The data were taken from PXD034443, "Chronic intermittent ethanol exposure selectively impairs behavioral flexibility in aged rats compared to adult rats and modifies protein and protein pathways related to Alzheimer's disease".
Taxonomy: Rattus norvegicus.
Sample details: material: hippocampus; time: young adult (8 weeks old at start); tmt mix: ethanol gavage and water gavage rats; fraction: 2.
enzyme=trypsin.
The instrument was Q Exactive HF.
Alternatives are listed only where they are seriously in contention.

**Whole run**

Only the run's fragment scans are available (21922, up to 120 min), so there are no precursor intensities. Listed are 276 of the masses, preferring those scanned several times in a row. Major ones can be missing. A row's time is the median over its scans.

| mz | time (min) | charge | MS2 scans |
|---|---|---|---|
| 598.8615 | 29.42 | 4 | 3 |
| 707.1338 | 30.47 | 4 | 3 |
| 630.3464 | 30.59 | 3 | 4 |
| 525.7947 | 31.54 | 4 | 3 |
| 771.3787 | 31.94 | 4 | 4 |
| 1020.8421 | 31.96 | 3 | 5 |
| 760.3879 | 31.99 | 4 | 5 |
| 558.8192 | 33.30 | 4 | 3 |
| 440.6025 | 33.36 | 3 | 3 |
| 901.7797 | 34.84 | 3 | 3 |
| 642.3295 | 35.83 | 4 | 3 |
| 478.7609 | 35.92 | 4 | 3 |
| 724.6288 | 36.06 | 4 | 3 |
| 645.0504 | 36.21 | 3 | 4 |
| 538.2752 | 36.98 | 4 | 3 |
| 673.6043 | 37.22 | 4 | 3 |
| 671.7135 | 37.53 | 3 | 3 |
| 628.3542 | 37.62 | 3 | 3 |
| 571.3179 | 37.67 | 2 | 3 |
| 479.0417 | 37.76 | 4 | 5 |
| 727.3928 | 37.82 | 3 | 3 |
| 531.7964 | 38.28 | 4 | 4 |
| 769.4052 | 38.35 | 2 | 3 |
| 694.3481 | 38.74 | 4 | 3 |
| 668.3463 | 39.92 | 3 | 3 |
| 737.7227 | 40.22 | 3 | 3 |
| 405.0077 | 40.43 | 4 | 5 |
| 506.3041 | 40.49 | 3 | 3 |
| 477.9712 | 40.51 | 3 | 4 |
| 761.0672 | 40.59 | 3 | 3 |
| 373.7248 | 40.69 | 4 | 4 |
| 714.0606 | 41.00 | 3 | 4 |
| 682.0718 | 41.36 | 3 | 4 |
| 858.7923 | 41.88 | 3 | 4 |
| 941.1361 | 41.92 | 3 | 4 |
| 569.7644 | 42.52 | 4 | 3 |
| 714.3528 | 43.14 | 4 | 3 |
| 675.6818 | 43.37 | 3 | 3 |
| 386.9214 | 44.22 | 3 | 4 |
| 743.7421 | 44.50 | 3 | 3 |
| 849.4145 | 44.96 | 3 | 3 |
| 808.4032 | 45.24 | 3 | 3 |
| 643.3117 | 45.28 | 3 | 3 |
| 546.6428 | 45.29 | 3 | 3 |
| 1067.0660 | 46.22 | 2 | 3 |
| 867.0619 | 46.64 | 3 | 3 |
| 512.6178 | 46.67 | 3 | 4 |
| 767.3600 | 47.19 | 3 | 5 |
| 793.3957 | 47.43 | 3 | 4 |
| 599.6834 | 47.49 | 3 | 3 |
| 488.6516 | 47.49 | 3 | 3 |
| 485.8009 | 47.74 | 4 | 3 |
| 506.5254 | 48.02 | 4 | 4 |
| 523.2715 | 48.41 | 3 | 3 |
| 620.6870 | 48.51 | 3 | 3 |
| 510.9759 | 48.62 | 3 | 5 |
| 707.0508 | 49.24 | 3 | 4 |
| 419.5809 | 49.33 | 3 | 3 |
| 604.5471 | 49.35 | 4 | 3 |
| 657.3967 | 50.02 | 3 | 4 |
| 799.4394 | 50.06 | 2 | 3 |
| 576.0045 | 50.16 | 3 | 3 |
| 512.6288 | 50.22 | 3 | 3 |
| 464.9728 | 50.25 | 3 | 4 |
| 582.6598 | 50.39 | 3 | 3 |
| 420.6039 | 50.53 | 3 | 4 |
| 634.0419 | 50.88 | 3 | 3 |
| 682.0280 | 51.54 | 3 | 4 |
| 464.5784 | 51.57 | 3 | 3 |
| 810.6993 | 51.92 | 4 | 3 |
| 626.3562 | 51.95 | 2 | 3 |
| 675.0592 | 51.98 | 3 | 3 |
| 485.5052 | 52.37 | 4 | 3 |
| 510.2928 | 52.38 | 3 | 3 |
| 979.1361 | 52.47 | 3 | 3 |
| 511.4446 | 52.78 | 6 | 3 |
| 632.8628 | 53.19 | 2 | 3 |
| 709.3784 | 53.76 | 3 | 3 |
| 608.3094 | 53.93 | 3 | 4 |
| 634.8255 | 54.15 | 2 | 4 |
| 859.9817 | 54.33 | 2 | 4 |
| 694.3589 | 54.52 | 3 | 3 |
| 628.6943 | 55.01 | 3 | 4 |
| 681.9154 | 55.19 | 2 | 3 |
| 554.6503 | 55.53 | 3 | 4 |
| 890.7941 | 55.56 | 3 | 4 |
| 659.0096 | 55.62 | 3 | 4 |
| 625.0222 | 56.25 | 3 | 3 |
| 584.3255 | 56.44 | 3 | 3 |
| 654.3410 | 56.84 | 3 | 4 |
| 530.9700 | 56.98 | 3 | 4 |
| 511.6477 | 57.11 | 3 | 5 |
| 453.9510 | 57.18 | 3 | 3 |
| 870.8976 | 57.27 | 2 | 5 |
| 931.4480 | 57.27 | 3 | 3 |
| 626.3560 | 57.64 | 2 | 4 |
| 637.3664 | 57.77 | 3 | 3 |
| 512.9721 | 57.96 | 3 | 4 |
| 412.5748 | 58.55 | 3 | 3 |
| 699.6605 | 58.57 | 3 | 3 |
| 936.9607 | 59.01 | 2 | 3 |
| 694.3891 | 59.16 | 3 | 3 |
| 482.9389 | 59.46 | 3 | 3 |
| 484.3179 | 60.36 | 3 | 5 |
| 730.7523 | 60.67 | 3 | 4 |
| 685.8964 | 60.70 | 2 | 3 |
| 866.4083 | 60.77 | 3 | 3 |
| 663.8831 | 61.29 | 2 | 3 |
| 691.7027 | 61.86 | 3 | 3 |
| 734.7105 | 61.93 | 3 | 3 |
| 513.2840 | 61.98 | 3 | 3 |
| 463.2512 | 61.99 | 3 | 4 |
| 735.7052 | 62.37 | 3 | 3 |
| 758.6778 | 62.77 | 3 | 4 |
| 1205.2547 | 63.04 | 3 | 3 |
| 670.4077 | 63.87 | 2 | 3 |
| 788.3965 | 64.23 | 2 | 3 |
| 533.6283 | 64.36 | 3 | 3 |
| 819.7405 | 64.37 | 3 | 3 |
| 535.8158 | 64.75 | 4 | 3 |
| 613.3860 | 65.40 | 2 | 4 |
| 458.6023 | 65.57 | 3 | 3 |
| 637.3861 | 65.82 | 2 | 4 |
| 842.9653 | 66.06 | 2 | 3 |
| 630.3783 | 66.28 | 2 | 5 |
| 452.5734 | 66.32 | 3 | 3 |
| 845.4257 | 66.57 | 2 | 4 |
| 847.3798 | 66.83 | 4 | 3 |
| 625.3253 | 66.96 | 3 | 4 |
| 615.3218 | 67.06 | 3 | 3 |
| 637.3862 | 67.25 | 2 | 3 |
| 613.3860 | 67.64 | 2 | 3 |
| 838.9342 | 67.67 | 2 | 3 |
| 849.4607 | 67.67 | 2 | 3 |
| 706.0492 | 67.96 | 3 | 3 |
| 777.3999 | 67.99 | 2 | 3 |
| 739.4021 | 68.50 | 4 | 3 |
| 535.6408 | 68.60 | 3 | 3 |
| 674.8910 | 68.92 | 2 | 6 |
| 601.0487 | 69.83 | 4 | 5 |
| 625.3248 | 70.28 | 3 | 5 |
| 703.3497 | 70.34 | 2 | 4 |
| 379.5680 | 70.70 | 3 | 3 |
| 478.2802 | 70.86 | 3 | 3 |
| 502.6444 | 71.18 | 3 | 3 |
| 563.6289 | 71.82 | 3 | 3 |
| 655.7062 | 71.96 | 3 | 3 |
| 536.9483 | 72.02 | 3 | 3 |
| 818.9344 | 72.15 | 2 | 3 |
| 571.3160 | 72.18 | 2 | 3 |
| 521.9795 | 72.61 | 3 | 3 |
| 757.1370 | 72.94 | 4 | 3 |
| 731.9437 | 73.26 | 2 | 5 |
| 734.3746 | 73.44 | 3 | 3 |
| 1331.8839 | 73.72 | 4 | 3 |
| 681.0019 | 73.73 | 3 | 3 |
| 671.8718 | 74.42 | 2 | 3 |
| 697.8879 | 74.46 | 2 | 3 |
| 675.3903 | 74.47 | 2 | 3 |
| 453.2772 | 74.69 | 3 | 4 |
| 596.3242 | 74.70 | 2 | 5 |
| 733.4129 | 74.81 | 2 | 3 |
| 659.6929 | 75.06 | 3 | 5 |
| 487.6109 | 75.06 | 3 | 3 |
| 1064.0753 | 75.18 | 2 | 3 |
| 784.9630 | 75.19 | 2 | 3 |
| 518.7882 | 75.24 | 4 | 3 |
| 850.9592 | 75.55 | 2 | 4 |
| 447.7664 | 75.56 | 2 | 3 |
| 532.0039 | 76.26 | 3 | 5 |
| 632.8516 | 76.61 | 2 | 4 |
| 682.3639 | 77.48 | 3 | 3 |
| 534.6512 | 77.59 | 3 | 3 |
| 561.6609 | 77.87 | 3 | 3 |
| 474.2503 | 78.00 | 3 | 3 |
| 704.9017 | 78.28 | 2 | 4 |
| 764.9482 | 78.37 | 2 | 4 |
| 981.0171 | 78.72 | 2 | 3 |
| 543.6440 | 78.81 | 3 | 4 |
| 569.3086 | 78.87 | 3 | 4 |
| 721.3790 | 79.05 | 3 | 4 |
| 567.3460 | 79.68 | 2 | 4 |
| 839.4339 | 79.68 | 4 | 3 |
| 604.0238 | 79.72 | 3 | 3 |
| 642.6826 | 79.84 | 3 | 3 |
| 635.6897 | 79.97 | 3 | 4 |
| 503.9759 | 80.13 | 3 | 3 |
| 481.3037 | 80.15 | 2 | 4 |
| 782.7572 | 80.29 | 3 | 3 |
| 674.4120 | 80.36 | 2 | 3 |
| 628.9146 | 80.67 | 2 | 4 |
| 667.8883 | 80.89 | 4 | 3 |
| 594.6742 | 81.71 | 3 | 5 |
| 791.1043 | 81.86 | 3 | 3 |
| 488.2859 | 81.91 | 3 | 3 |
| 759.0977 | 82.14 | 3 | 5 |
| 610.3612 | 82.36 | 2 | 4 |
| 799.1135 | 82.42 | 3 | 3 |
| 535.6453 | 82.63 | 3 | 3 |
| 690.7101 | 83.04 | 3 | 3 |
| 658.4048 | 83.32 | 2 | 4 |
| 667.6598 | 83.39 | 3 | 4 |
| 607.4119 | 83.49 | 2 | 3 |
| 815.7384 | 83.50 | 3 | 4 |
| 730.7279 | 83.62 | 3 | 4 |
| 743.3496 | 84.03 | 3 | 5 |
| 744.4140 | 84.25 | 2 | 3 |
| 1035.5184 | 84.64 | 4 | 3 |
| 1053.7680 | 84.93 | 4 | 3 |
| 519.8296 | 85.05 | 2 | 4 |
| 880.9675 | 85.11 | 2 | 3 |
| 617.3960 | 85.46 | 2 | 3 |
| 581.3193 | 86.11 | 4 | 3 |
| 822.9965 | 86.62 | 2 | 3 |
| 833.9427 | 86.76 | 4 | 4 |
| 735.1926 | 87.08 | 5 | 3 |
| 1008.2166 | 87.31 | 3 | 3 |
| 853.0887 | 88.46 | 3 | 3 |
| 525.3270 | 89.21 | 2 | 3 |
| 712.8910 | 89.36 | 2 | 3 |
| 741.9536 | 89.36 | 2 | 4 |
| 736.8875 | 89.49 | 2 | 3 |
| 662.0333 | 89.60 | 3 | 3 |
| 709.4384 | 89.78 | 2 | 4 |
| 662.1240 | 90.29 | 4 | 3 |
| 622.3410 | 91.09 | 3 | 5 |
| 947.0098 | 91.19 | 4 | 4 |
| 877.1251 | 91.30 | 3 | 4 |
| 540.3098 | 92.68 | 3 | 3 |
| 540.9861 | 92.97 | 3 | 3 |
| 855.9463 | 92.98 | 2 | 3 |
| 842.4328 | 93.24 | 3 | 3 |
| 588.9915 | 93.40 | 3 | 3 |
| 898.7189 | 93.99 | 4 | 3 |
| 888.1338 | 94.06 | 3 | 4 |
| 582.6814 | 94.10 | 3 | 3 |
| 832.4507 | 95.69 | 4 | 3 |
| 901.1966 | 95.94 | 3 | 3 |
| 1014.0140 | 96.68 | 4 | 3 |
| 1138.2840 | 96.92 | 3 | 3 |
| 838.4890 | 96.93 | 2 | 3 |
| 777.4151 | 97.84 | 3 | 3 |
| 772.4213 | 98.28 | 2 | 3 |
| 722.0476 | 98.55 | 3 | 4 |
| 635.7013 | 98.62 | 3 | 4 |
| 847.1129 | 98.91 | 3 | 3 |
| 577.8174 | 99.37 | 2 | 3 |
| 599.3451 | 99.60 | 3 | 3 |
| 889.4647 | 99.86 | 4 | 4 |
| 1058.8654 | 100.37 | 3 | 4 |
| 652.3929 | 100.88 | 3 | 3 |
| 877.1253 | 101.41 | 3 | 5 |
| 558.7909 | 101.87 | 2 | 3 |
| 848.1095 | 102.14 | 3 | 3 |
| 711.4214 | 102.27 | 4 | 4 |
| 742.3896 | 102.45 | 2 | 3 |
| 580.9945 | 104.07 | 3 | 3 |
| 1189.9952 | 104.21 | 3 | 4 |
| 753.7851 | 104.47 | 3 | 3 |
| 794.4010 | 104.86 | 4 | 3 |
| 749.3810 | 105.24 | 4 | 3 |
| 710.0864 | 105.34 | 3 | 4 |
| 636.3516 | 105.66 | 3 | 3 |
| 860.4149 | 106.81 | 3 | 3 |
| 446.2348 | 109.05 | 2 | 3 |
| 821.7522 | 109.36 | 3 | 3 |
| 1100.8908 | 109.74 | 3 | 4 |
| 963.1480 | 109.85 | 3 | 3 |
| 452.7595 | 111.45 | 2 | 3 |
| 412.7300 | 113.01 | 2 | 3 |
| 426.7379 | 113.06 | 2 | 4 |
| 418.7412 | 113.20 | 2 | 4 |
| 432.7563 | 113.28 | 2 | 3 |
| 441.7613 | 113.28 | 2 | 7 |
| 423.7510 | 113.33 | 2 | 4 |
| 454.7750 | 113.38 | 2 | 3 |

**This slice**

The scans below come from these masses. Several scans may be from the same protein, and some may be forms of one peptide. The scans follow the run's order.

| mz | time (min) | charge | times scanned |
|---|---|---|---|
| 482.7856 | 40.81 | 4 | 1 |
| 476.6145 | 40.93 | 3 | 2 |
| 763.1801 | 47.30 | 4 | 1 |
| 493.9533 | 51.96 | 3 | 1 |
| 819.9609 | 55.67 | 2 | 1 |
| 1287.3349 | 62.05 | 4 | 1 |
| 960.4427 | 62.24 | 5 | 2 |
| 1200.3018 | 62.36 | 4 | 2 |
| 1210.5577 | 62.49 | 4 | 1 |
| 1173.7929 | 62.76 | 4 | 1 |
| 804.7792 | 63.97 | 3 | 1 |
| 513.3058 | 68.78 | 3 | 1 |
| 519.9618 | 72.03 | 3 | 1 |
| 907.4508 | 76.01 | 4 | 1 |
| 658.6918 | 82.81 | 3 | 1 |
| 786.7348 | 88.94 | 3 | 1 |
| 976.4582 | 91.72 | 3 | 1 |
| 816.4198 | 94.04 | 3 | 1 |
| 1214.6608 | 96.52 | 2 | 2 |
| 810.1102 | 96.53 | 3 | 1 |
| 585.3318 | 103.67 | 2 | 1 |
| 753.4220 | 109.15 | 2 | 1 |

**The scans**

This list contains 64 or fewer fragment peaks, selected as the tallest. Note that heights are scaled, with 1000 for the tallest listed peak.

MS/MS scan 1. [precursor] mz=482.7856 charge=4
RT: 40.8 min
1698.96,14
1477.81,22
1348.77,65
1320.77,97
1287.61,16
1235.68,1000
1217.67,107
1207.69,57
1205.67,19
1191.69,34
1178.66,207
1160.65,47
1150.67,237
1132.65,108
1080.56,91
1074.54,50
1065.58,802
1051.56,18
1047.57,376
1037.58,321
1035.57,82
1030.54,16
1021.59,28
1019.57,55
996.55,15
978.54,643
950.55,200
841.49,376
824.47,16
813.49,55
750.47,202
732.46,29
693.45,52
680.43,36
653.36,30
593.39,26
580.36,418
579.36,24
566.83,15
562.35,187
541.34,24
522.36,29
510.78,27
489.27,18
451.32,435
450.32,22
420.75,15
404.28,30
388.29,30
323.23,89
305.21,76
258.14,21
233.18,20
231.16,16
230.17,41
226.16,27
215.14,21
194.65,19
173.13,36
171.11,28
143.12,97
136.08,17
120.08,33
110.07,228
Sequence: (tmtpro)-RPGPEHSLGLEK(tmtpro)
Confidence: high
Marked peaks: imm(H) (110.07) | int LG-CO (143.12) | int LG (171.11) | y1^2 (226.16) | b1^2 (231.16) | int SLG (258.14) | cleaved tag (305.21) | y1 (451.32) | b2-NH3 (541.34) | y2-H2O (562.35) | y2 (580.36) | y3 (693.45) | y4-H2O (732.46) | y4 (750.47) | a5 (813.49) | b5-NH3 (824.47) | b5 (841.49) | a6 (950.55) | b6 (978.54) | a7 (1037.58) | b7-H2O (1047.57) | b7 (1065.58) | a8 (1150.67) | b8-H2O (1160.65) | b8 (1178.66) | a9 (1207.69) | b9-H2O (1217.67) | b9 (1235.68) | a10 (1320.77) | b10 (1348.77) | b11 (1477.81)

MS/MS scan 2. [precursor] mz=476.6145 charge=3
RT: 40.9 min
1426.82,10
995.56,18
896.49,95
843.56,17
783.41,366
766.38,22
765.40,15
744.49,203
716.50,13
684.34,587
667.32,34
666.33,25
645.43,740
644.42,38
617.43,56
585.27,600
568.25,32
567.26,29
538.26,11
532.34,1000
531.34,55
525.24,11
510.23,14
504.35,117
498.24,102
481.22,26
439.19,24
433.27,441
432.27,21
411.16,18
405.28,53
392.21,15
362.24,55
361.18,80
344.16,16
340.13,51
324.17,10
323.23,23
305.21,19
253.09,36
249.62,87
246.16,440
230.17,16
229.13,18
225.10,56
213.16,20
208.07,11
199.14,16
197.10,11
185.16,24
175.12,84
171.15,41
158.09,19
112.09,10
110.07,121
Sequence: (tmtpro)-GAVIVVSHDAR
Confidence: high
Marked peaks: imm(H) (110.07) | imm(R-NH3) (112.09) | y1-NH3 (158.09) | int VV-CO (171.15) | y1 (175.12) | int VI-CO (185.16) | int SH-CO (197.10) | int VV (199.14) | int VI (213.16) | int SH (225.10) | y2-NH3 (229.13) | y2 (246.16) | y4^2 (249.62) | int HD (253.09) | cleaved tag (305.21) | int VSH (324.17) | int SHD (340.13) | y3-NH3 (344.16) | y3 (361.18) | b1 (362.24) | y7^2 (392.21) | a2 (405.28) | int SHDA (411.16) | b2 (433.27) | int VSHD (439.19) | y4-NH3 (481.22) | y4 (498.24) | a3 (504.35) | b3 (532.34) | y5-H2O (567.26) | y5-NH3 (568.25) | y5 (585.27) | a4 (617.43) | b4 (645.43) | y6-H2O (666.33) | y6-NH3 (667.32) | y6 (684.34) | a5 (716.50) | b5 (744.49) | y7-H2O (765.40) | y7-NH3 (766.38) | y7 (783.41) | b6 (843.56) | y8 (896.49) | y9 (995.56)

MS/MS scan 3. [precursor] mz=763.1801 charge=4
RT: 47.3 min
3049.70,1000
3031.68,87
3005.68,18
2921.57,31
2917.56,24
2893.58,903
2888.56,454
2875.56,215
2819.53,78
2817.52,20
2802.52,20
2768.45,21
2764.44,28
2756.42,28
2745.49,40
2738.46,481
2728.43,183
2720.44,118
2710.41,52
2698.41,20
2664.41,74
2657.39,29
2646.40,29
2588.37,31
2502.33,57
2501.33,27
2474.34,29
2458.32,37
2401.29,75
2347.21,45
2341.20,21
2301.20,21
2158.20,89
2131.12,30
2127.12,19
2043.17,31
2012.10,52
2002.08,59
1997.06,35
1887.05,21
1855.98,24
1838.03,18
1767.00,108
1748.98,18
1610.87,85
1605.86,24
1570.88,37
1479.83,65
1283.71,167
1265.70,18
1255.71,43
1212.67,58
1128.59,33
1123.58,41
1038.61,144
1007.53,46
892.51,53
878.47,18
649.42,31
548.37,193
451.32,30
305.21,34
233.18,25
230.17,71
Sequence: (tmtpro)-GK(tmtpro)EDSSAPVMK(tmtpro)DENTPK(tmtpro)
Confidence: high
Marked peaks: cleaved tag (305.21) | y1 (451.32) | y2 (548.37) | y3 (649.42) | y5 (892.51) | y6 (1007.53) | b4 (1038.61) | y15^2 (1128.59) | b6 (1212.67) | a7 (1255.71) | b7-H2O (1265.70) | b7 (1283.71) | b9 (1479.83) | y8 (1570.88) | b10 (1610.87) | y10-H2O (1748.98) | y10 (1767.00) | y11 (1838.03) | y13 (2012.10) | b11 (2043.17) | y14 (2127.12) | b12 (2158.20) | b14 (2401.29) | a15 (2474.34) | b15 (2502.33) | prec (3049.70)

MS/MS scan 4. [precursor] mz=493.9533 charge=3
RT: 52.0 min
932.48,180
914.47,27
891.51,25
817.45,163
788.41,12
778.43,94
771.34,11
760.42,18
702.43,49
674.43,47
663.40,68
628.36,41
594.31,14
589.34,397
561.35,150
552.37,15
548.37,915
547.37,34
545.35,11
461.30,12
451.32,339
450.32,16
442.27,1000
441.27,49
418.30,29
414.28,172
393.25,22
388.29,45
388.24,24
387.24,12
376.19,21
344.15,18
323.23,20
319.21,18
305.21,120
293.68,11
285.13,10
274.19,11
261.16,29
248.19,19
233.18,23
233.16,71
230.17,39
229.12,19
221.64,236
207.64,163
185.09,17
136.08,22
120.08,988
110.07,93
Sequence: (tmtpro)-HFLDDPK(tmtpro)
Confidence: high
Marked peaks: imm(H) (110.07) | imm(F) (120.08) | b1^2 (221.64) | int LD (229.12) | int FL-CO (233.16) | int FL (261.16) | cleaved tag (305.21) | int LDD (344.15) | int FLD (376.19) | a1 (414.28) | b1 (442.27) | y1 (451.32) | y2 (548.37) | a2 (561.35) | b2 (589.34) | y3 (663.40) | a3 (674.43) | b3 (702.43) | y4-H2O (760.42) | y4 (778.43) | b4 (817.45) | y5 (891.51) | b5-H2O (914.47) | b5 (932.48)

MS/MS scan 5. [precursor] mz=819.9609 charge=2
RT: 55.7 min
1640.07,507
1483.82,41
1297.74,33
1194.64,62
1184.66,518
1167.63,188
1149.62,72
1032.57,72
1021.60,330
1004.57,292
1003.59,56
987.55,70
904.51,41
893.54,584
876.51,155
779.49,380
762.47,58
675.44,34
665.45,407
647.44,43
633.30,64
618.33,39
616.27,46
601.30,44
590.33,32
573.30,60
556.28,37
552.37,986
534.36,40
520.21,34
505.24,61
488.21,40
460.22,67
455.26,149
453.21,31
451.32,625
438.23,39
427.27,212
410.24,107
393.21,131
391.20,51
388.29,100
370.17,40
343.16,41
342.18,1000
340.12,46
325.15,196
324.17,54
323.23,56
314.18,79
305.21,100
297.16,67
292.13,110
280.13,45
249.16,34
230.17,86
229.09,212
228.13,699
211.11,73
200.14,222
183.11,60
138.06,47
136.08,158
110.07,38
Sequence: LNNIYQNNLTK(tmtpro)
Confidence: high
Marked peaks: imm(Y) (136.08) | a2 (200.14) | b2-NH3 (211.11) | b2 (228.13) | int NN (229.09) | int YQ (292.13) | cleaved tag (305.21) | a3 (314.18) | b3-H2O (324.17) | b3-NH3 (325.15) | b3 (342.18) | int NIY (391.20) | a4 (427.27) | b4-NH3 (438.23) | y1 (451.32) | b4 (455.26) | int NNIY (505.24) | int YQNN (520.21) | y2-H2O (534.36) | y2 (552.37) | a5 (590.33) | b5-NH3 (601.30) | b5 (618.33) | y3-H2O (647.44) | y3 (665.45) | y4-NH3 (762.47) | y4 (779.49) | y5-NH3 (876.51) | y5 (893.54) | y6-H2O (1003.59) | y6-NH3 (1004.57) | y6 (1021.60) | y7-NH3 (1167.63) | y7 (1184.66) | y8 (1297.74)

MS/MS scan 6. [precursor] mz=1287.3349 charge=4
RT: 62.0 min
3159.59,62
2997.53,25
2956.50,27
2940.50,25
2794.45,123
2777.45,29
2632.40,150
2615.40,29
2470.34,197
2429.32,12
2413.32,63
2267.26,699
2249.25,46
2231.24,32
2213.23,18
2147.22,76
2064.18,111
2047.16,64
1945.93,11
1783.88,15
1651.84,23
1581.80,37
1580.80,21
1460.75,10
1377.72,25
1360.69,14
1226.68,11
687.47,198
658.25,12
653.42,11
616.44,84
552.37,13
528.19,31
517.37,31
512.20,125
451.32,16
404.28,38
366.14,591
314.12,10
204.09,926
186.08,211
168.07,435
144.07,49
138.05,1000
Sequence: (tmtpro)-VLVAPPSEEANTTK(tmtpro) carrying about 3082 Da of N-glycan of unsettled composition
Confidence: fairly high
Marked peaks: oxonium HexNAc fragment (138.05) | oxonium HexNAc fragment (144.07) | oxonium HexNAc-2H2O (168.07) | oxonium HexNAc-H2O (186.08) | oxonium HexNAc (204.09) | oxonium HexHexNAc (366.14) | b1 (404.28) | y1 (451.32) | oxonium HexHexNAcFuc (512.20) | b2 (517.37) | oxonium Hex2HexNAc (528.19) | y2 (552.37) | b3 (616.44) | y3 (653.42) | b4 (687.47) | b9 (1226.68) | y10-NH3 (1360.69) | y10 (1377.72) | Y0 (2064.18) | Y1 (2267.26) | Y1+Fuc (2413.32) | Y2 (2470.34) | Y3 (2632.40) | Y4 (2794.45) | Y5 (2956.50)

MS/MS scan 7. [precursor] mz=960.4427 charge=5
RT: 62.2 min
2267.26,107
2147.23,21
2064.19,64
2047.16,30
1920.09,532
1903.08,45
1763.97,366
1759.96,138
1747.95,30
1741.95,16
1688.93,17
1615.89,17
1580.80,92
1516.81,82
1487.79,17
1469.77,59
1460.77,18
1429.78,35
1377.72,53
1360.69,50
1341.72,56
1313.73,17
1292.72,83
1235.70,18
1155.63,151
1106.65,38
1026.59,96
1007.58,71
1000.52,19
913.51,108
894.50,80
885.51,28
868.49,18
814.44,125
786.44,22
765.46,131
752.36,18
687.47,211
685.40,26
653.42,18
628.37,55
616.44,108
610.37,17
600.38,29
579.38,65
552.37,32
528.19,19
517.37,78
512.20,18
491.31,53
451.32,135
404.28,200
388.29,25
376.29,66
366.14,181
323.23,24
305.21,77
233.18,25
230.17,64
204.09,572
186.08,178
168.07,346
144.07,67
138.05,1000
Sequence: (tmtpro)-VLVAPPSEEANTTK(tmtpro) carrying about 2733 Da of N-glycan of unsettled composition, taking the precursor as the M+1 isotope peak
Confidence: fairly high
Marked peaks: oxonium HexNAc fragment (138.05) | oxonium HexNAc fragment (144.07) | oxonium HexNAc-2H2O (168.07) | oxonium HexNAc-H2O (186.08) | oxonium HexNAc (204.09) | cleaved tag (305.21) | oxonium HexHexNAc (366.14) | a1 (376.29) | b1 (404.28) | y1 (451.32) | oxonium HexHexNAcFuc (512.20) | b2 (517.37) | oxonium Hex2HexNAc (528.19) | y2 (552.37) | b3 (616.44) | y3 (653.42) | b4 (687.47) | y10-NH3 (1360.69) | y10 (1377.72) | Y0 (2064.19) | Y1 (2267.26)

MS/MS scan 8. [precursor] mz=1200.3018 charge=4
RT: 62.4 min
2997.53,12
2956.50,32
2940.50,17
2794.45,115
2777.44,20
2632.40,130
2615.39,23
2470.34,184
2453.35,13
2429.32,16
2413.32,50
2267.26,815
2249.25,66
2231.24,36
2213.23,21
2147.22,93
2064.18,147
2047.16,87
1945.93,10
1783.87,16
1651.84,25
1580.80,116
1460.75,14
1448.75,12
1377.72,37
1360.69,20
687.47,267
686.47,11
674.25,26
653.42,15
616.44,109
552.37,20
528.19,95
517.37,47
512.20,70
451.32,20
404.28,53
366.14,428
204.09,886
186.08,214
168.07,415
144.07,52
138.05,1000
Sequence: (tmtpro)-VLVAPPSEEANTTK(tmtpro) carrying about 2733 Da of N-glycan of unsettled composition, taking the precursor as the M+1 isotope peak
Confidence: fairly high
Marked peaks: oxonium HexNAc fragment (138.05) | oxonium HexNAc fragment (144.07) | oxonium HexNAc-2H2O (168.07) | oxonium HexNAc-H2O (186.08) | oxonium HexNAc (204.09) | oxonium HexHexNAc (366.14) | b1 (404.28) | y1 (451.32) | oxonium HexHexNAcFuc (512.20) | b2 (517.37) | oxonium Hex2HexNAc (528.19) | y2 (552.37) | b3 (616.44) | y3 (653.42) | b4 (687.47) | y10-NH3 (1360.69) | y10 (1377.72) | y11 (1448.75) | Y0 (2064.18) | Y1 (2267.26) | Y1+Fuc (2413.32) | Y2 (2470.34) | Y3 (2632.40) | Y4 (2794.45) | Y5 (2956.50)

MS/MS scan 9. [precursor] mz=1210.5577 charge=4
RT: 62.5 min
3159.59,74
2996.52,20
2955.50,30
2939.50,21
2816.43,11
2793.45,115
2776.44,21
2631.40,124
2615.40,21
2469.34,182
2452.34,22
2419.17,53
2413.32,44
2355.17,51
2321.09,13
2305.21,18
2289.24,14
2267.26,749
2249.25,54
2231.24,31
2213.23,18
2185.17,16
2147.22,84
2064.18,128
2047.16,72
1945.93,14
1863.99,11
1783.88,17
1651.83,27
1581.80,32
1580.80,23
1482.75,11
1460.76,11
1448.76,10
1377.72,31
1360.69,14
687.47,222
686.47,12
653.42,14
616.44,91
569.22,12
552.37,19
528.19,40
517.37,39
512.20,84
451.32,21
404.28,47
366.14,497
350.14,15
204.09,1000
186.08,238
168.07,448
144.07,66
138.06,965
Sequence: (tmtpro)-VLVAPPSEEANTTK(tmtpro) plus an N-glycan near 2774 Da; its composition is open, taking the precursor as the M+1 isotope peak
Confidence: fairly high
Marked peaks: oxonium HexNAc fragment (138.06) | oxonium HexNAc fragment (144.07) | oxonium HexNAc-2H2O (168.07) | oxonium HexNAc-H2O (186.08) | oxonium HexNAc (204.09) | oxonium HexHexNAc (366.14) | b1 (404.28) | y1 (451.32) | oxonium HexHexNAcFuc (512.20) | b2 (517.37) | oxonium Hex2HexNAc (528.19) | y2 (552.37) | b3 (616.44) | y3 (653.42) | b4 (687.47) | y10-NH3 (1360.69) | y10 (1377.72) | y11 (1448.76) | Y0 (2064.18) | Y1 (2267.26) | Y1+Fuc (2413.32)

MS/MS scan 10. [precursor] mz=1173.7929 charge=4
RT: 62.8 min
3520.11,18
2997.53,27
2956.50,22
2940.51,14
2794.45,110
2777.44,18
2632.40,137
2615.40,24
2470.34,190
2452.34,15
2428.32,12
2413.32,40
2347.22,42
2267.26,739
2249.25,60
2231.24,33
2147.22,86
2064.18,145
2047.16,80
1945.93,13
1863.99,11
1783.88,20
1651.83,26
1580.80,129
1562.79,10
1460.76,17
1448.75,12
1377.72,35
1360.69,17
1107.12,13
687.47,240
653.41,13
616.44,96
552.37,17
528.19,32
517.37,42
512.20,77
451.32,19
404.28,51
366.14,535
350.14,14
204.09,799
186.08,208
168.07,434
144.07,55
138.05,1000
Sequence: (tmtpro)-VLVAPPSEEANTTK(tmtpro) carrying about 2628 Da of N-glycan of unsettled composition
Confidence: fairly high
Marked peaks: oxonium HexNAc fragment (138.05) | oxonium HexNAc fragment (144.07) | oxonium HexNAc-2H2O (168.07) | oxonium HexNAc-H2O (186.08) | oxonium HexNAc (204.09) | oxonium HexHexNAc (366.14) | b1 (404.28) | y1 (451.32) | oxonium HexHexNAcFuc (512.20) | b2 (517.37) | oxonium Hex2HexNAc (528.19) | y2 (552.37) | b3 (616.44) | y3 (653.41) | b4 (687.47) | y10-NH3 (1360.69) | y10 (1377.72) | y11 (1448.75) | Y0 (2064.18) | Y1 (2267.26) | Y1+Fuc (2413.32) | Y2 (2470.34) | Y3 (2632.40) | Y4 (2794.45) | Y5 (2956.50)

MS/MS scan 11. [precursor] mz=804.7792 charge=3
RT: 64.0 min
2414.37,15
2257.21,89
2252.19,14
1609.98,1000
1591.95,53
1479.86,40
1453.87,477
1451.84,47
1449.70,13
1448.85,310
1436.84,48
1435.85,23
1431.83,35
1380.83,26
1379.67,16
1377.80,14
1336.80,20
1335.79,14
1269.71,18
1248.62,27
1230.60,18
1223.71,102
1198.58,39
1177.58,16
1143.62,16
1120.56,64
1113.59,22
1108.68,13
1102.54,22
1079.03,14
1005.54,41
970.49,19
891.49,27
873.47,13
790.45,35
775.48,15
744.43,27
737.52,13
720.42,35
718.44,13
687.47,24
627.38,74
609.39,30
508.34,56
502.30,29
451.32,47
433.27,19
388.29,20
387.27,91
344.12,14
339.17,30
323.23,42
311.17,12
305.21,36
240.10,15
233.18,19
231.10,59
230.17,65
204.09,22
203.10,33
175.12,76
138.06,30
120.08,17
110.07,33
Sequence: (tmtpro)-QASMK(tmtpro)DYEETIGK(tmtpro)
Confidence: fairly high
Marked peaks: cleaved tag (305.21) | b1 (433.27) | y1 (451.32) | y2 (508.34) | y7 (1143.62) | b6 (1269.71)

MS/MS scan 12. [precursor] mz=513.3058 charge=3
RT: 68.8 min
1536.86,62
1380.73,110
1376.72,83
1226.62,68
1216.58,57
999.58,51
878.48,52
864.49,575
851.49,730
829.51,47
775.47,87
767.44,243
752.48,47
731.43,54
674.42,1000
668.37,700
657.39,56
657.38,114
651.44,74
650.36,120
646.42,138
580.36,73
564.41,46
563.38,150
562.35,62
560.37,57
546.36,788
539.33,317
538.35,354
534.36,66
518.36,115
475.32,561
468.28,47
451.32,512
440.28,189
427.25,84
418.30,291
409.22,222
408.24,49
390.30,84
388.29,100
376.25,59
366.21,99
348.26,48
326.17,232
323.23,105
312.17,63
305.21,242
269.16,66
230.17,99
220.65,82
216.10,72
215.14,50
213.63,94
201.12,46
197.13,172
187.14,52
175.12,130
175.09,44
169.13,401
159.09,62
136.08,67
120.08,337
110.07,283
Sequence: (tmtpro)-IGAQPVEIPPGR
Confidence: high
Marked peaks: int PV-CO (169.13) | y1 (175.12) | int PV (197.13) | y4^2 (213.63) | cleaved tag (305.21) | y3-NH3 (312.17) | int PVE (326.17) | a1 (390.30) | y4-H2O (408.24) | y4-NH3 (409.22) | b1 (418.30) | b2 (475.32) | a3 (518.36) | y5 (539.33) | b3 (546.36) | a4 (646.42) | y6-H2O (650.36) | b4-NH3 (657.39) | y6 (668.37) | b4 (674.42) | y7 (767.44) | y8 (864.49) | b7 (999.58)

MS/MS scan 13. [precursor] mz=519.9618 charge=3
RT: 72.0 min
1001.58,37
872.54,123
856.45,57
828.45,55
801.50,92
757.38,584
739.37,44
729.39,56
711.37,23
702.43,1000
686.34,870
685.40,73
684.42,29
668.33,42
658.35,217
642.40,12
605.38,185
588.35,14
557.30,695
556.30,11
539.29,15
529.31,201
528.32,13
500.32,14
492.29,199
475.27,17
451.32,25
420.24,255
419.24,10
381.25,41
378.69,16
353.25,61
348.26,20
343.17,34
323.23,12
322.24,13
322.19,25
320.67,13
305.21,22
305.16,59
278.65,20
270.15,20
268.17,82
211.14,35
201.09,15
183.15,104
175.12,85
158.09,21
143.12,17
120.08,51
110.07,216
Sequence: (tmtpro)-DHEAVPLGIFR
Confidence: high
Marked peaks: imm(H) (110.07) | imm(F) (120.08) | y1-NH3 (158.09) | y1 (175.12) | int PL-CO (183.15) | int EA (201.09) | int PL (211.14) | int AVP (268.17) | b2-H2O^2 (270.15) | y2-NH3 (305.16) | cleaved tag (305.21) | y2 (322.19) | int AVPL (381.25) | b1 (420.24) | y4-NH3 (475.27) | y4 (492.29) | int PLGIF (528.32) | a2 (529.31) | b2-H2O (539.29) | b2 (557.30) | y5-NH3 (588.35) | y5 (605.38) | a3 (658.35) | b3-H2O (668.33) | y6-NH3 (685.40) | b3 (686.34) | y6 (702.43) | a4 (729.39) | b4-H2O (739.37) | b4 (757.38) | y7 (801.50) | a5 (828.45) | b5 (856.45) | y8 (872.54) | y9 (1001.58)

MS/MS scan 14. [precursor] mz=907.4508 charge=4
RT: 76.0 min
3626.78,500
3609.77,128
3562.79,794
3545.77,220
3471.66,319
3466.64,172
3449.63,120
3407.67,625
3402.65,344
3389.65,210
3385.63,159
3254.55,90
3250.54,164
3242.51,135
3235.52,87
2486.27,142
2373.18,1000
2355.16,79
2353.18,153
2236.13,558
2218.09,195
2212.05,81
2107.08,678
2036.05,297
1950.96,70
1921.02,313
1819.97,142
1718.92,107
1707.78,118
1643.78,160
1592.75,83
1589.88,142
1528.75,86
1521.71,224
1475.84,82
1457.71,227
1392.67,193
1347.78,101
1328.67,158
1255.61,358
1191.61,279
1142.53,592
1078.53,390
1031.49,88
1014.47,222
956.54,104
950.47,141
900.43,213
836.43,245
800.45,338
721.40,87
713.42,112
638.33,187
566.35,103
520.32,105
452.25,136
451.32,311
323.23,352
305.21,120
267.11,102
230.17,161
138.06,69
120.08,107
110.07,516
Sequence: none found

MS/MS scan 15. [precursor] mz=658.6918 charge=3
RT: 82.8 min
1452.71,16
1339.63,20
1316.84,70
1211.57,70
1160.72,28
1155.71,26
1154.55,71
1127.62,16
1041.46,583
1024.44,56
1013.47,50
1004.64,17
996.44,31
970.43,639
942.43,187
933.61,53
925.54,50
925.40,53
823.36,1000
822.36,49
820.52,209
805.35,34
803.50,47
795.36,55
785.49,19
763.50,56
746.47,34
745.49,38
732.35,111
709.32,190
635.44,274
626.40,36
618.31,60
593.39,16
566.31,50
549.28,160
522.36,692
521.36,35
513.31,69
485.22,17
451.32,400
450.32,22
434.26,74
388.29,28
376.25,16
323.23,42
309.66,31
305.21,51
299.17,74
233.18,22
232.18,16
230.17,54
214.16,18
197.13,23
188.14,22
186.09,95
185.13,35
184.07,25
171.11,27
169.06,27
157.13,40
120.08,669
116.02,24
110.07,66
Sequence: (tmtpro)-EDC(cam)NFALGQLAK(tmtpro)
Confidence: high
Marked peaks: imm(F) (120.08) | int AL-CO (157.13) | int LG (171.11) | int AL (185.13) | int GQ (186.09) | int LGQ (299.17) | cleaved tag (305.21) | b1 (434.26) | y1 (451.32) | y2 (522.36) | b2 (549.28) | y3 (635.44) | b3 (709.32) | y4-H2O (745.49) | y4-NH3 (746.47) | y4 (763.50) | a4 (795.36) | y5-NH3 (803.50) | b4-H2O (805.35) | y5 (820.52) | b4 (823.36) | y6 (933.61) | a5 (942.43) | b5 (970.43) | y7 (1004.64) | a6 (1013.47) | b6-NH3 (1024.44) | b6 (1041.46) | b7 (1154.55) | b8 (1211.57) | b9 (1339.63) | b10 (1452.71)

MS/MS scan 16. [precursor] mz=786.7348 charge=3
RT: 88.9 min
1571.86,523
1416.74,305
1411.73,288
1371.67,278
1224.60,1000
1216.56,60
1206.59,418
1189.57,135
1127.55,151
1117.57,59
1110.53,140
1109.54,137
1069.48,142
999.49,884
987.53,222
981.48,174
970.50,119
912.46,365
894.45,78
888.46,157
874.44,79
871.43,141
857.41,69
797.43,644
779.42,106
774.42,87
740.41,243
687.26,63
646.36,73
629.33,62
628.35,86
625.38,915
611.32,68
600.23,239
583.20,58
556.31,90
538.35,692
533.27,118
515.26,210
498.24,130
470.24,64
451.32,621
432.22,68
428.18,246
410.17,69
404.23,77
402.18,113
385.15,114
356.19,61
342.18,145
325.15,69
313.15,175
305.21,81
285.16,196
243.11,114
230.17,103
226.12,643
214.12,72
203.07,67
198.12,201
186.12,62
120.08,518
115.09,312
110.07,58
Sequence: IGNFTIQNVFPQSDGDSSK(tmtpro)
Confidence: high
Marked peaks: imm(F) (120.08) | int NV-CO (186.12) | int PQ-CO (198.12) | int SD (203.07) | int NV (214.12) | int PQ (226.12) | int QN (243.11) | b3 (285.16) | cleaved tag (305.21) | int PQS (313.15) | int QNV (342.18) | int IQN (356.19) | a4 (404.23) | int PQSD (428.18) | b4 (432.22) | y1 (451.32) | b5-H2O (515.26) | b5 (533.27) | y2 (538.35) | int PQSDGD (600.23) | y3 (625.38) | b6-H2O (628.35) | b6-NH3 (629.33) | b6 (646.36) | y4 (740.41) | b7 (774.42) | y5-H2O (779.42) | y5 (797.43) | b8-NH3 (871.43) | b8 (888.46) | y6-H2O (894.45) | y6 (912.46) | b9-NH3 (970.50) | y7-H2O (981.48) | b9 (987.53) | y7 (999.49) | y8-H2O (1109.54) | y8-NH3 (1110.53) | b10-NH3 (1117.57) | y8 (1127.55) | y9-H2O (1206.59) | y9 (1224.60) | y10 (1371.67)

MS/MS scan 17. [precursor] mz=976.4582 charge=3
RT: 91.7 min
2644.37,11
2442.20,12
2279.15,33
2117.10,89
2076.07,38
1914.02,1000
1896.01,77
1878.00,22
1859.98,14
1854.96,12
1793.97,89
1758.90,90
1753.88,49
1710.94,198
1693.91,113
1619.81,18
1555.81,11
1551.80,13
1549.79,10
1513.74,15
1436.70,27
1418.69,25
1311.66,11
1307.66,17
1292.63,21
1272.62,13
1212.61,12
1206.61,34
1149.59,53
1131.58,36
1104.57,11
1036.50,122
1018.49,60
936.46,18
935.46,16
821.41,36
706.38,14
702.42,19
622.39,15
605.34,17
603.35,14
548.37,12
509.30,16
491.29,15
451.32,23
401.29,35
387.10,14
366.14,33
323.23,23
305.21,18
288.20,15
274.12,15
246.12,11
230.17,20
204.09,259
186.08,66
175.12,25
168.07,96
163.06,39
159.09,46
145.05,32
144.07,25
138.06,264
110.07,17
Sequence: (tmtpro)-GFLN(HexNAc2Hex5)GSEVSDLLR
Confidence: fairly high
Marked peaks: oxonium HexNAc fragment (138.06) | oxonium HexNAc fragment (144.07) | oxonium HexNAc-2H2O (168.07) | y1 (175.12) | oxonium HexNAc-H2O (186.08) | oxonium HexNAc (204.09) | y2 (288.20) | cleaved tag (305.21) | oxonium HexHexNAc (366.14) | y3 (401.29) | b2-H2O (491.29) | b2 (509.30) | y5 (603.35) | b3 (622.39) | y6 (702.42) | b10-H2O (1292.63) | Y0 (1710.94) | Y1 (1914.02) | Y2 (2117.10) | Y3 (2279.15)

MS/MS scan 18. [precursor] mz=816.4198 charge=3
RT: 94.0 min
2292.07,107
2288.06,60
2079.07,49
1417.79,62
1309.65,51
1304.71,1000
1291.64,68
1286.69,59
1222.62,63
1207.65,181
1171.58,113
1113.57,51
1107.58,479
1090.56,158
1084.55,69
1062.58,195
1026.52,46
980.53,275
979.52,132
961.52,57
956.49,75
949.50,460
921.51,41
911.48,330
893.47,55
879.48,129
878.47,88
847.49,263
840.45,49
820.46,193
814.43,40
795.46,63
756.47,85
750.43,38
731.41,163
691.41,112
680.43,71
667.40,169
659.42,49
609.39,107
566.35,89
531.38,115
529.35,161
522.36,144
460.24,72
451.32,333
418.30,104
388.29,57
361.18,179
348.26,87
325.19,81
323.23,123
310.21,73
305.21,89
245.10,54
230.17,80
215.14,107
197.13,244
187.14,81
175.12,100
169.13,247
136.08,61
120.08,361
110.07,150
Sequence: (tmtpro)-LLC(cam)EELC(cam)SLNPM(ox)TDK(tmtpro)
Confidence: high
Marked peaks: cleaved tag (305.21) | int LNP (325.19) | b1 (418.30) | y1 (451.32) | b2 (531.38) | y2 (566.35) | y3 (667.40) | b3 (691.41) | y4-CH4SO (750.43) | y4 (814.43) | b4 (820.46) | y5-CH4SO (847.49) | y5-H2O (893.47) | y5 (911.48) | a5 (921.51) | b5 (949.50) | b6 (1062.58) | b7 (1222.62) | b8-H2O (1291.64) | b8 (1309.65)

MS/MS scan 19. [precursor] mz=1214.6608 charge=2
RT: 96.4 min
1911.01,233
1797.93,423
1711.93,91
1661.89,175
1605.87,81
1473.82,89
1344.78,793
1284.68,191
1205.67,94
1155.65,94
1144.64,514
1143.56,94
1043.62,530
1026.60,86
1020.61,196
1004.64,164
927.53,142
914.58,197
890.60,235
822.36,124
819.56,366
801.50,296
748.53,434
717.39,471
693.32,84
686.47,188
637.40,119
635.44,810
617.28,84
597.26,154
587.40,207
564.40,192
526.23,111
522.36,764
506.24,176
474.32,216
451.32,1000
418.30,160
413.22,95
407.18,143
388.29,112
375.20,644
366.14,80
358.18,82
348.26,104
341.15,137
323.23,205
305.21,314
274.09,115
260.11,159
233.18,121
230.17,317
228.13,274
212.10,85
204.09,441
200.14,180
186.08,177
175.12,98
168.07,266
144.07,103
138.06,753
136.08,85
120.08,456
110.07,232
Sequence: (tmtpro)-PWEPLVEEPPANQWK(tmtpro)
Confidence: high
Marked peaks: cleaved tag (305.21) | y1 (451.32) | y2 (637.40) | b3 (717.39) | b5 (927.53) | b6 (1026.60) | y7 (1144.64) | b7 (1155.65) | prec-H2O^2 (1205.67) | b8 (1284.68) | y12 (1711.93)

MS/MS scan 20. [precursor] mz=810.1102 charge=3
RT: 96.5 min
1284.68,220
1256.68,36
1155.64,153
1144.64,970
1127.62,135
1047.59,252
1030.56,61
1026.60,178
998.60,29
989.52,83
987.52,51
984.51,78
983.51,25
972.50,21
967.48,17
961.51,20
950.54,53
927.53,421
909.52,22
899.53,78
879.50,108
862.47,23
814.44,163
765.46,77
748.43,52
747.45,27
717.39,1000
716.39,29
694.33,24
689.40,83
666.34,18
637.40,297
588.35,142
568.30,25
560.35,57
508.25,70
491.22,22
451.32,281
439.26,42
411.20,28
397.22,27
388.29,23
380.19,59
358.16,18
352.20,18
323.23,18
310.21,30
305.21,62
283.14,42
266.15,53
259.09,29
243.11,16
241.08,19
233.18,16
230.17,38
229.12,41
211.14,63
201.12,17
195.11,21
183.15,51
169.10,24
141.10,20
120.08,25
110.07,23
The same neutral mass as scan 19, at another charge and at about the same time. Shared peaks include scan 19's b3, b5, b6, b7, b8, y1, y2 and y7.
Sequence: (tmtpro)-PWEPLVEEPPANQWK(tmtpro)
Confidence: high
Marked peaks: int PA-CO (141.10) | int PA (169.10) | int PL-CO (183.15) | int PP (195.11) | int VE-CO (201.12) | int PL (211.14) | int VE (229.12) | int EE-H2O (241.08) | int NQ (243.11) | int EE (259.09) | int PPA (266.15) | int PAN (283.14) | cleaved tag (305.21) | int PLV (310.21) | int VEE (358.16) | int PPAN (380.19) | int PANQ (411.20) | int EPLV (439.26) | y1 (451.32) | int PPANQ (508.25) | a2 (560.35) | int PLVEE (568.30) | b2 (588.35) | y2 (637.40) | a3 (689.40) | int PPANQW (694.33) | b3 (717.39) | y3-H2O (747.45) | y3-NH3 (748.43) | y3 (765.46) | b4 (814.44) | y4-NH3 (862.47) | y4 (879.50) | a5 (899.53) | b5-H2O (909.52) | b5 (927.53) | y5 (950.54) | a6 (998.60) | b6 (1026.60) | y6-NH3 (1030.56) | y6 (1047.59) | y7-NH3 (1127.62) | y7 (1144.64) | b7 (1155.64) | a8 (1256.68) | b8 (1284.68)

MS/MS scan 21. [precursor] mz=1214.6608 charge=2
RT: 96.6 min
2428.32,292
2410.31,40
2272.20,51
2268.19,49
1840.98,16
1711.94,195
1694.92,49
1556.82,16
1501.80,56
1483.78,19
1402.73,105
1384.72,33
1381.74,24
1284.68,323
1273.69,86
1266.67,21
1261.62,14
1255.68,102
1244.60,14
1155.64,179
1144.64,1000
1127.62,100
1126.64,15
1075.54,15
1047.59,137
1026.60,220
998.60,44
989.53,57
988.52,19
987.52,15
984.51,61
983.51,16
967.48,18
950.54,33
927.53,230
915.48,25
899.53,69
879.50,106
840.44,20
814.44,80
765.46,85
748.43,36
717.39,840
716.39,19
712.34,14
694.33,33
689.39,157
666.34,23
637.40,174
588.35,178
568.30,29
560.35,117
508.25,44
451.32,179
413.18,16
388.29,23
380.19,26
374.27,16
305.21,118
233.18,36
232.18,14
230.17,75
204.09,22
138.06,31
Same precursor as scan 19 and at about the same time. Recurring here: scan 19's b5, b6, b7, b8, y1, y2, y7 and y12.
Sequence: (tmtpro)-PWEPLVEEPPANQWK(tmtpro)
Confidence: high
Marked peaks: cleaved tag (305.21) | a1 (374.27) | int PPAN (380.19) | int WEP (413.18) | y1 (451.32) | int PPANQ (508.25) | a2 (560.35) | int PLVEE (568.30) | b2 (588.35) | y2 (637.40) | a3 (689.39) | int PPANQW (694.33) | b3 (717.39) | y3-NH3 (748.43) | y3 (765.46) | b4 (814.44) | y4 (879.50) | a5 (899.53) | b5 (927.53) | y5 (950.54) | a6 (998.60) | b6 (1026.60) | y6 (1047.59) | y7-NH3 (1127.62) | y7 (1144.64) | b7 (1155.64) | y8-H2O (1255.68) | b8-H2O (1266.67) | y8 (1273.69) | b8 (1284.68) | b9 (1381.74) | y9-H2O (1384.72) | y9 (1402.73) | y10-H2O (1483.78) | y10 (1501.80) | y12-NH3 (1694.92) | y12 (1711.94) | y13 (1840.98) | prec (2428.32)

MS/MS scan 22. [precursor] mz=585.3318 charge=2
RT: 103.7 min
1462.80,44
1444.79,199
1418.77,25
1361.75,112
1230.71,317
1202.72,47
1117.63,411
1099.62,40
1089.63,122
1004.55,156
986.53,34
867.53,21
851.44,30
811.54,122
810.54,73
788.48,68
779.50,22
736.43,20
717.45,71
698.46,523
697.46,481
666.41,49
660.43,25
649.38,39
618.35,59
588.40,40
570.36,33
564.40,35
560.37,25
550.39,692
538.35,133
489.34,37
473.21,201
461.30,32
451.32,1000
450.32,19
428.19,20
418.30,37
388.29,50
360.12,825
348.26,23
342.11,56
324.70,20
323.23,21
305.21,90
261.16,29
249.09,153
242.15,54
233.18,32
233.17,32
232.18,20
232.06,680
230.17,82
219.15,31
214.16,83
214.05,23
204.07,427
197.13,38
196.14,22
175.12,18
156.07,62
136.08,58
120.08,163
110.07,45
Sequence: no confident match

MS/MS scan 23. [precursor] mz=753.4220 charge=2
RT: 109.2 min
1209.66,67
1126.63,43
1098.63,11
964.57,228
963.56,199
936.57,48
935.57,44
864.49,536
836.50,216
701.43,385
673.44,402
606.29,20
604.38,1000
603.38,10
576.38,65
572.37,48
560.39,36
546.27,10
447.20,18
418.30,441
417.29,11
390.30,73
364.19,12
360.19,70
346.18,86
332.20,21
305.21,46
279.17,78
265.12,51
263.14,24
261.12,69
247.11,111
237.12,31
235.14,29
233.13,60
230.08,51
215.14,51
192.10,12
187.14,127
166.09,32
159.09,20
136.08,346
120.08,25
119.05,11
Sequence: (tmtpro)-IWPYVYTLF
Confidence: high
Marked peaks: imm(F) (120.08) | imm(Y) (136.08) | imm(W) (159.09) | y1 (166.09) | int TL-CO (187.14) | int TL (215.14) | int PY-CO (233.13) | int YV-CO (235.14) | int YT-CO (237.12) | int YT-H2O (247.11) | int PY (261.12) | int YV (263.14) | int YT (265.12) | y2 (279.17) | cleaved tag (305.21) | int VYT-H2O (346.18) | int PYV (360.19) | int VYT (364.19) | a1 (390.30) | b1 (418.30) | int WPY (447.20) | int WPYV (546.27) | a2 (576.38) | b2 (604.38) | a3 (673.44) | b3 (701.43) | a4 (836.50) | b4 (864.49) | a5 (935.57) | a5+i (936.57) | b5 (963.56) | b5+i (964.57) | a6 (1098.63) | b6 (1126.63) | b7-H2O (1209.66)

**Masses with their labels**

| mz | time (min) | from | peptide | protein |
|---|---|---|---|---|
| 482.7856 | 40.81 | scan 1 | (tmtpro)-RPGPEHSLGLEK(tmtpro) | Dis3l2 |
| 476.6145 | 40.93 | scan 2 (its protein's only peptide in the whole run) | (tmtpro)-GAVIVVSHDAR | Abcf1 (rests on one peptide) |
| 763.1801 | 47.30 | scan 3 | (tmtpro)-GK(tmtpro)EDSSAPVMK(tmtpro)DENTPK(tmtpro) | Dis3l2 |
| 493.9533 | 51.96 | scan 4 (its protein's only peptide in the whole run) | (tmtpro)-HFLDDPK(tmtpro) | Aif1 (rests on one peptide) |
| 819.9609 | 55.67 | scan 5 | LNNIYQNNLTK(tmtpro) | Gsr |
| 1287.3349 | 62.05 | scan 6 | (tmtpro)-VLVAPPSEEANTTK(tmtpro) with an N-glycan of about 3082 Da, composition not settled | Slc1a2 |
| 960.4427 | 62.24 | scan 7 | (tmtpro)-VLVAPPSEEANTTK(tmtpro) carrying about 2733 Da of N-glycan of unsettled composition, taking the precursor as the M+1 isotope peak | Slc1a2 |
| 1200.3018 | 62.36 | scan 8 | (tmtpro)-VLVAPPSEEANTTK(tmtpro) with an N-glycan of about 2733 Da, composition not settled, taking the precursor as the M+1 isotope peak | Slc1a2 |
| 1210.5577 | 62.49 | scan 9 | (tmtpro)-VLVAPPSEEANTTK(tmtpro) with an N-glycan of about 2774 Da, composition not settled, taking the precursor as the M+1 isotope peak | Slc1a2 |
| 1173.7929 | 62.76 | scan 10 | (tmtpro)-VLVAPPSEEANTTK(tmtpro), glycosylated (about 2628 Da of glycan, composition uncertain) | Slc1a2 |
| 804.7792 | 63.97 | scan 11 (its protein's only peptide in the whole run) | (tmtpro)-QASMK(tmtpro)DYEETIGK(tmtpro) | Aldh7a1 (rests on one peptide) |
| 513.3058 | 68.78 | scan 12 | (tmtpro)-IGAQPVEIPPGR | KIAA1549 homolog (D3Z9D0) |
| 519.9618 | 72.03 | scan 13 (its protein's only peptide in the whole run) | (tmtpro)-DHEAVPLGIFR | Tpgs1 (rests on one peptide) |
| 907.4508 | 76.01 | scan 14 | unassigned | - |
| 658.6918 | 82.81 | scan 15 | (tmtpro)-EDC(cam)NFALGQLAK(tmtpro) | Dis3l2 |
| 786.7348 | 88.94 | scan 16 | IGNFTIQNVFPQSDGDSSK(tmtpro) | Hspa4l |
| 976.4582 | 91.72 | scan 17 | (tmtpro)-GFLN(HexNAc2Hex5)GSEVSDLLR | KIAA1549 homolog (D3Z9D0) |
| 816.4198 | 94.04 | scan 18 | (tmtpro)-LLC(cam)EELC(cam)SLNPM(ox)TDK(tmtpro) | Dis3l2 |
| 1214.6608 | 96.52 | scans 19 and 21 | (tmtpro)-PWEPLVEEPPANQWK(tmtpro) | Ndufa5 |
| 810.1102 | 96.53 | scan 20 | (tmtpro)-PWEPLVEEPPANQWK(tmtpro) | Ndufa5 |
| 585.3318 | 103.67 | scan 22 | unassigned | - |
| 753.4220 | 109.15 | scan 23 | (tmtpro)-IWPYVYTLF | Ak4 |

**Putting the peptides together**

- Scans 1, 3, 15 and 18: 4 peptides of DIS3-like exonuclease 2 (Dis3l2, A0A0G2K6W6). These scans cover residues 213-229, 322-333, 459-473 and 871-882 of its 890 residues.
- Scans 12 and 17: 2 peptides of KIAA1549 homolog (Kiaa1549, D3Z9D0). These scans cover residues 1107-1119 and 1820-1831 of its 1937 residues.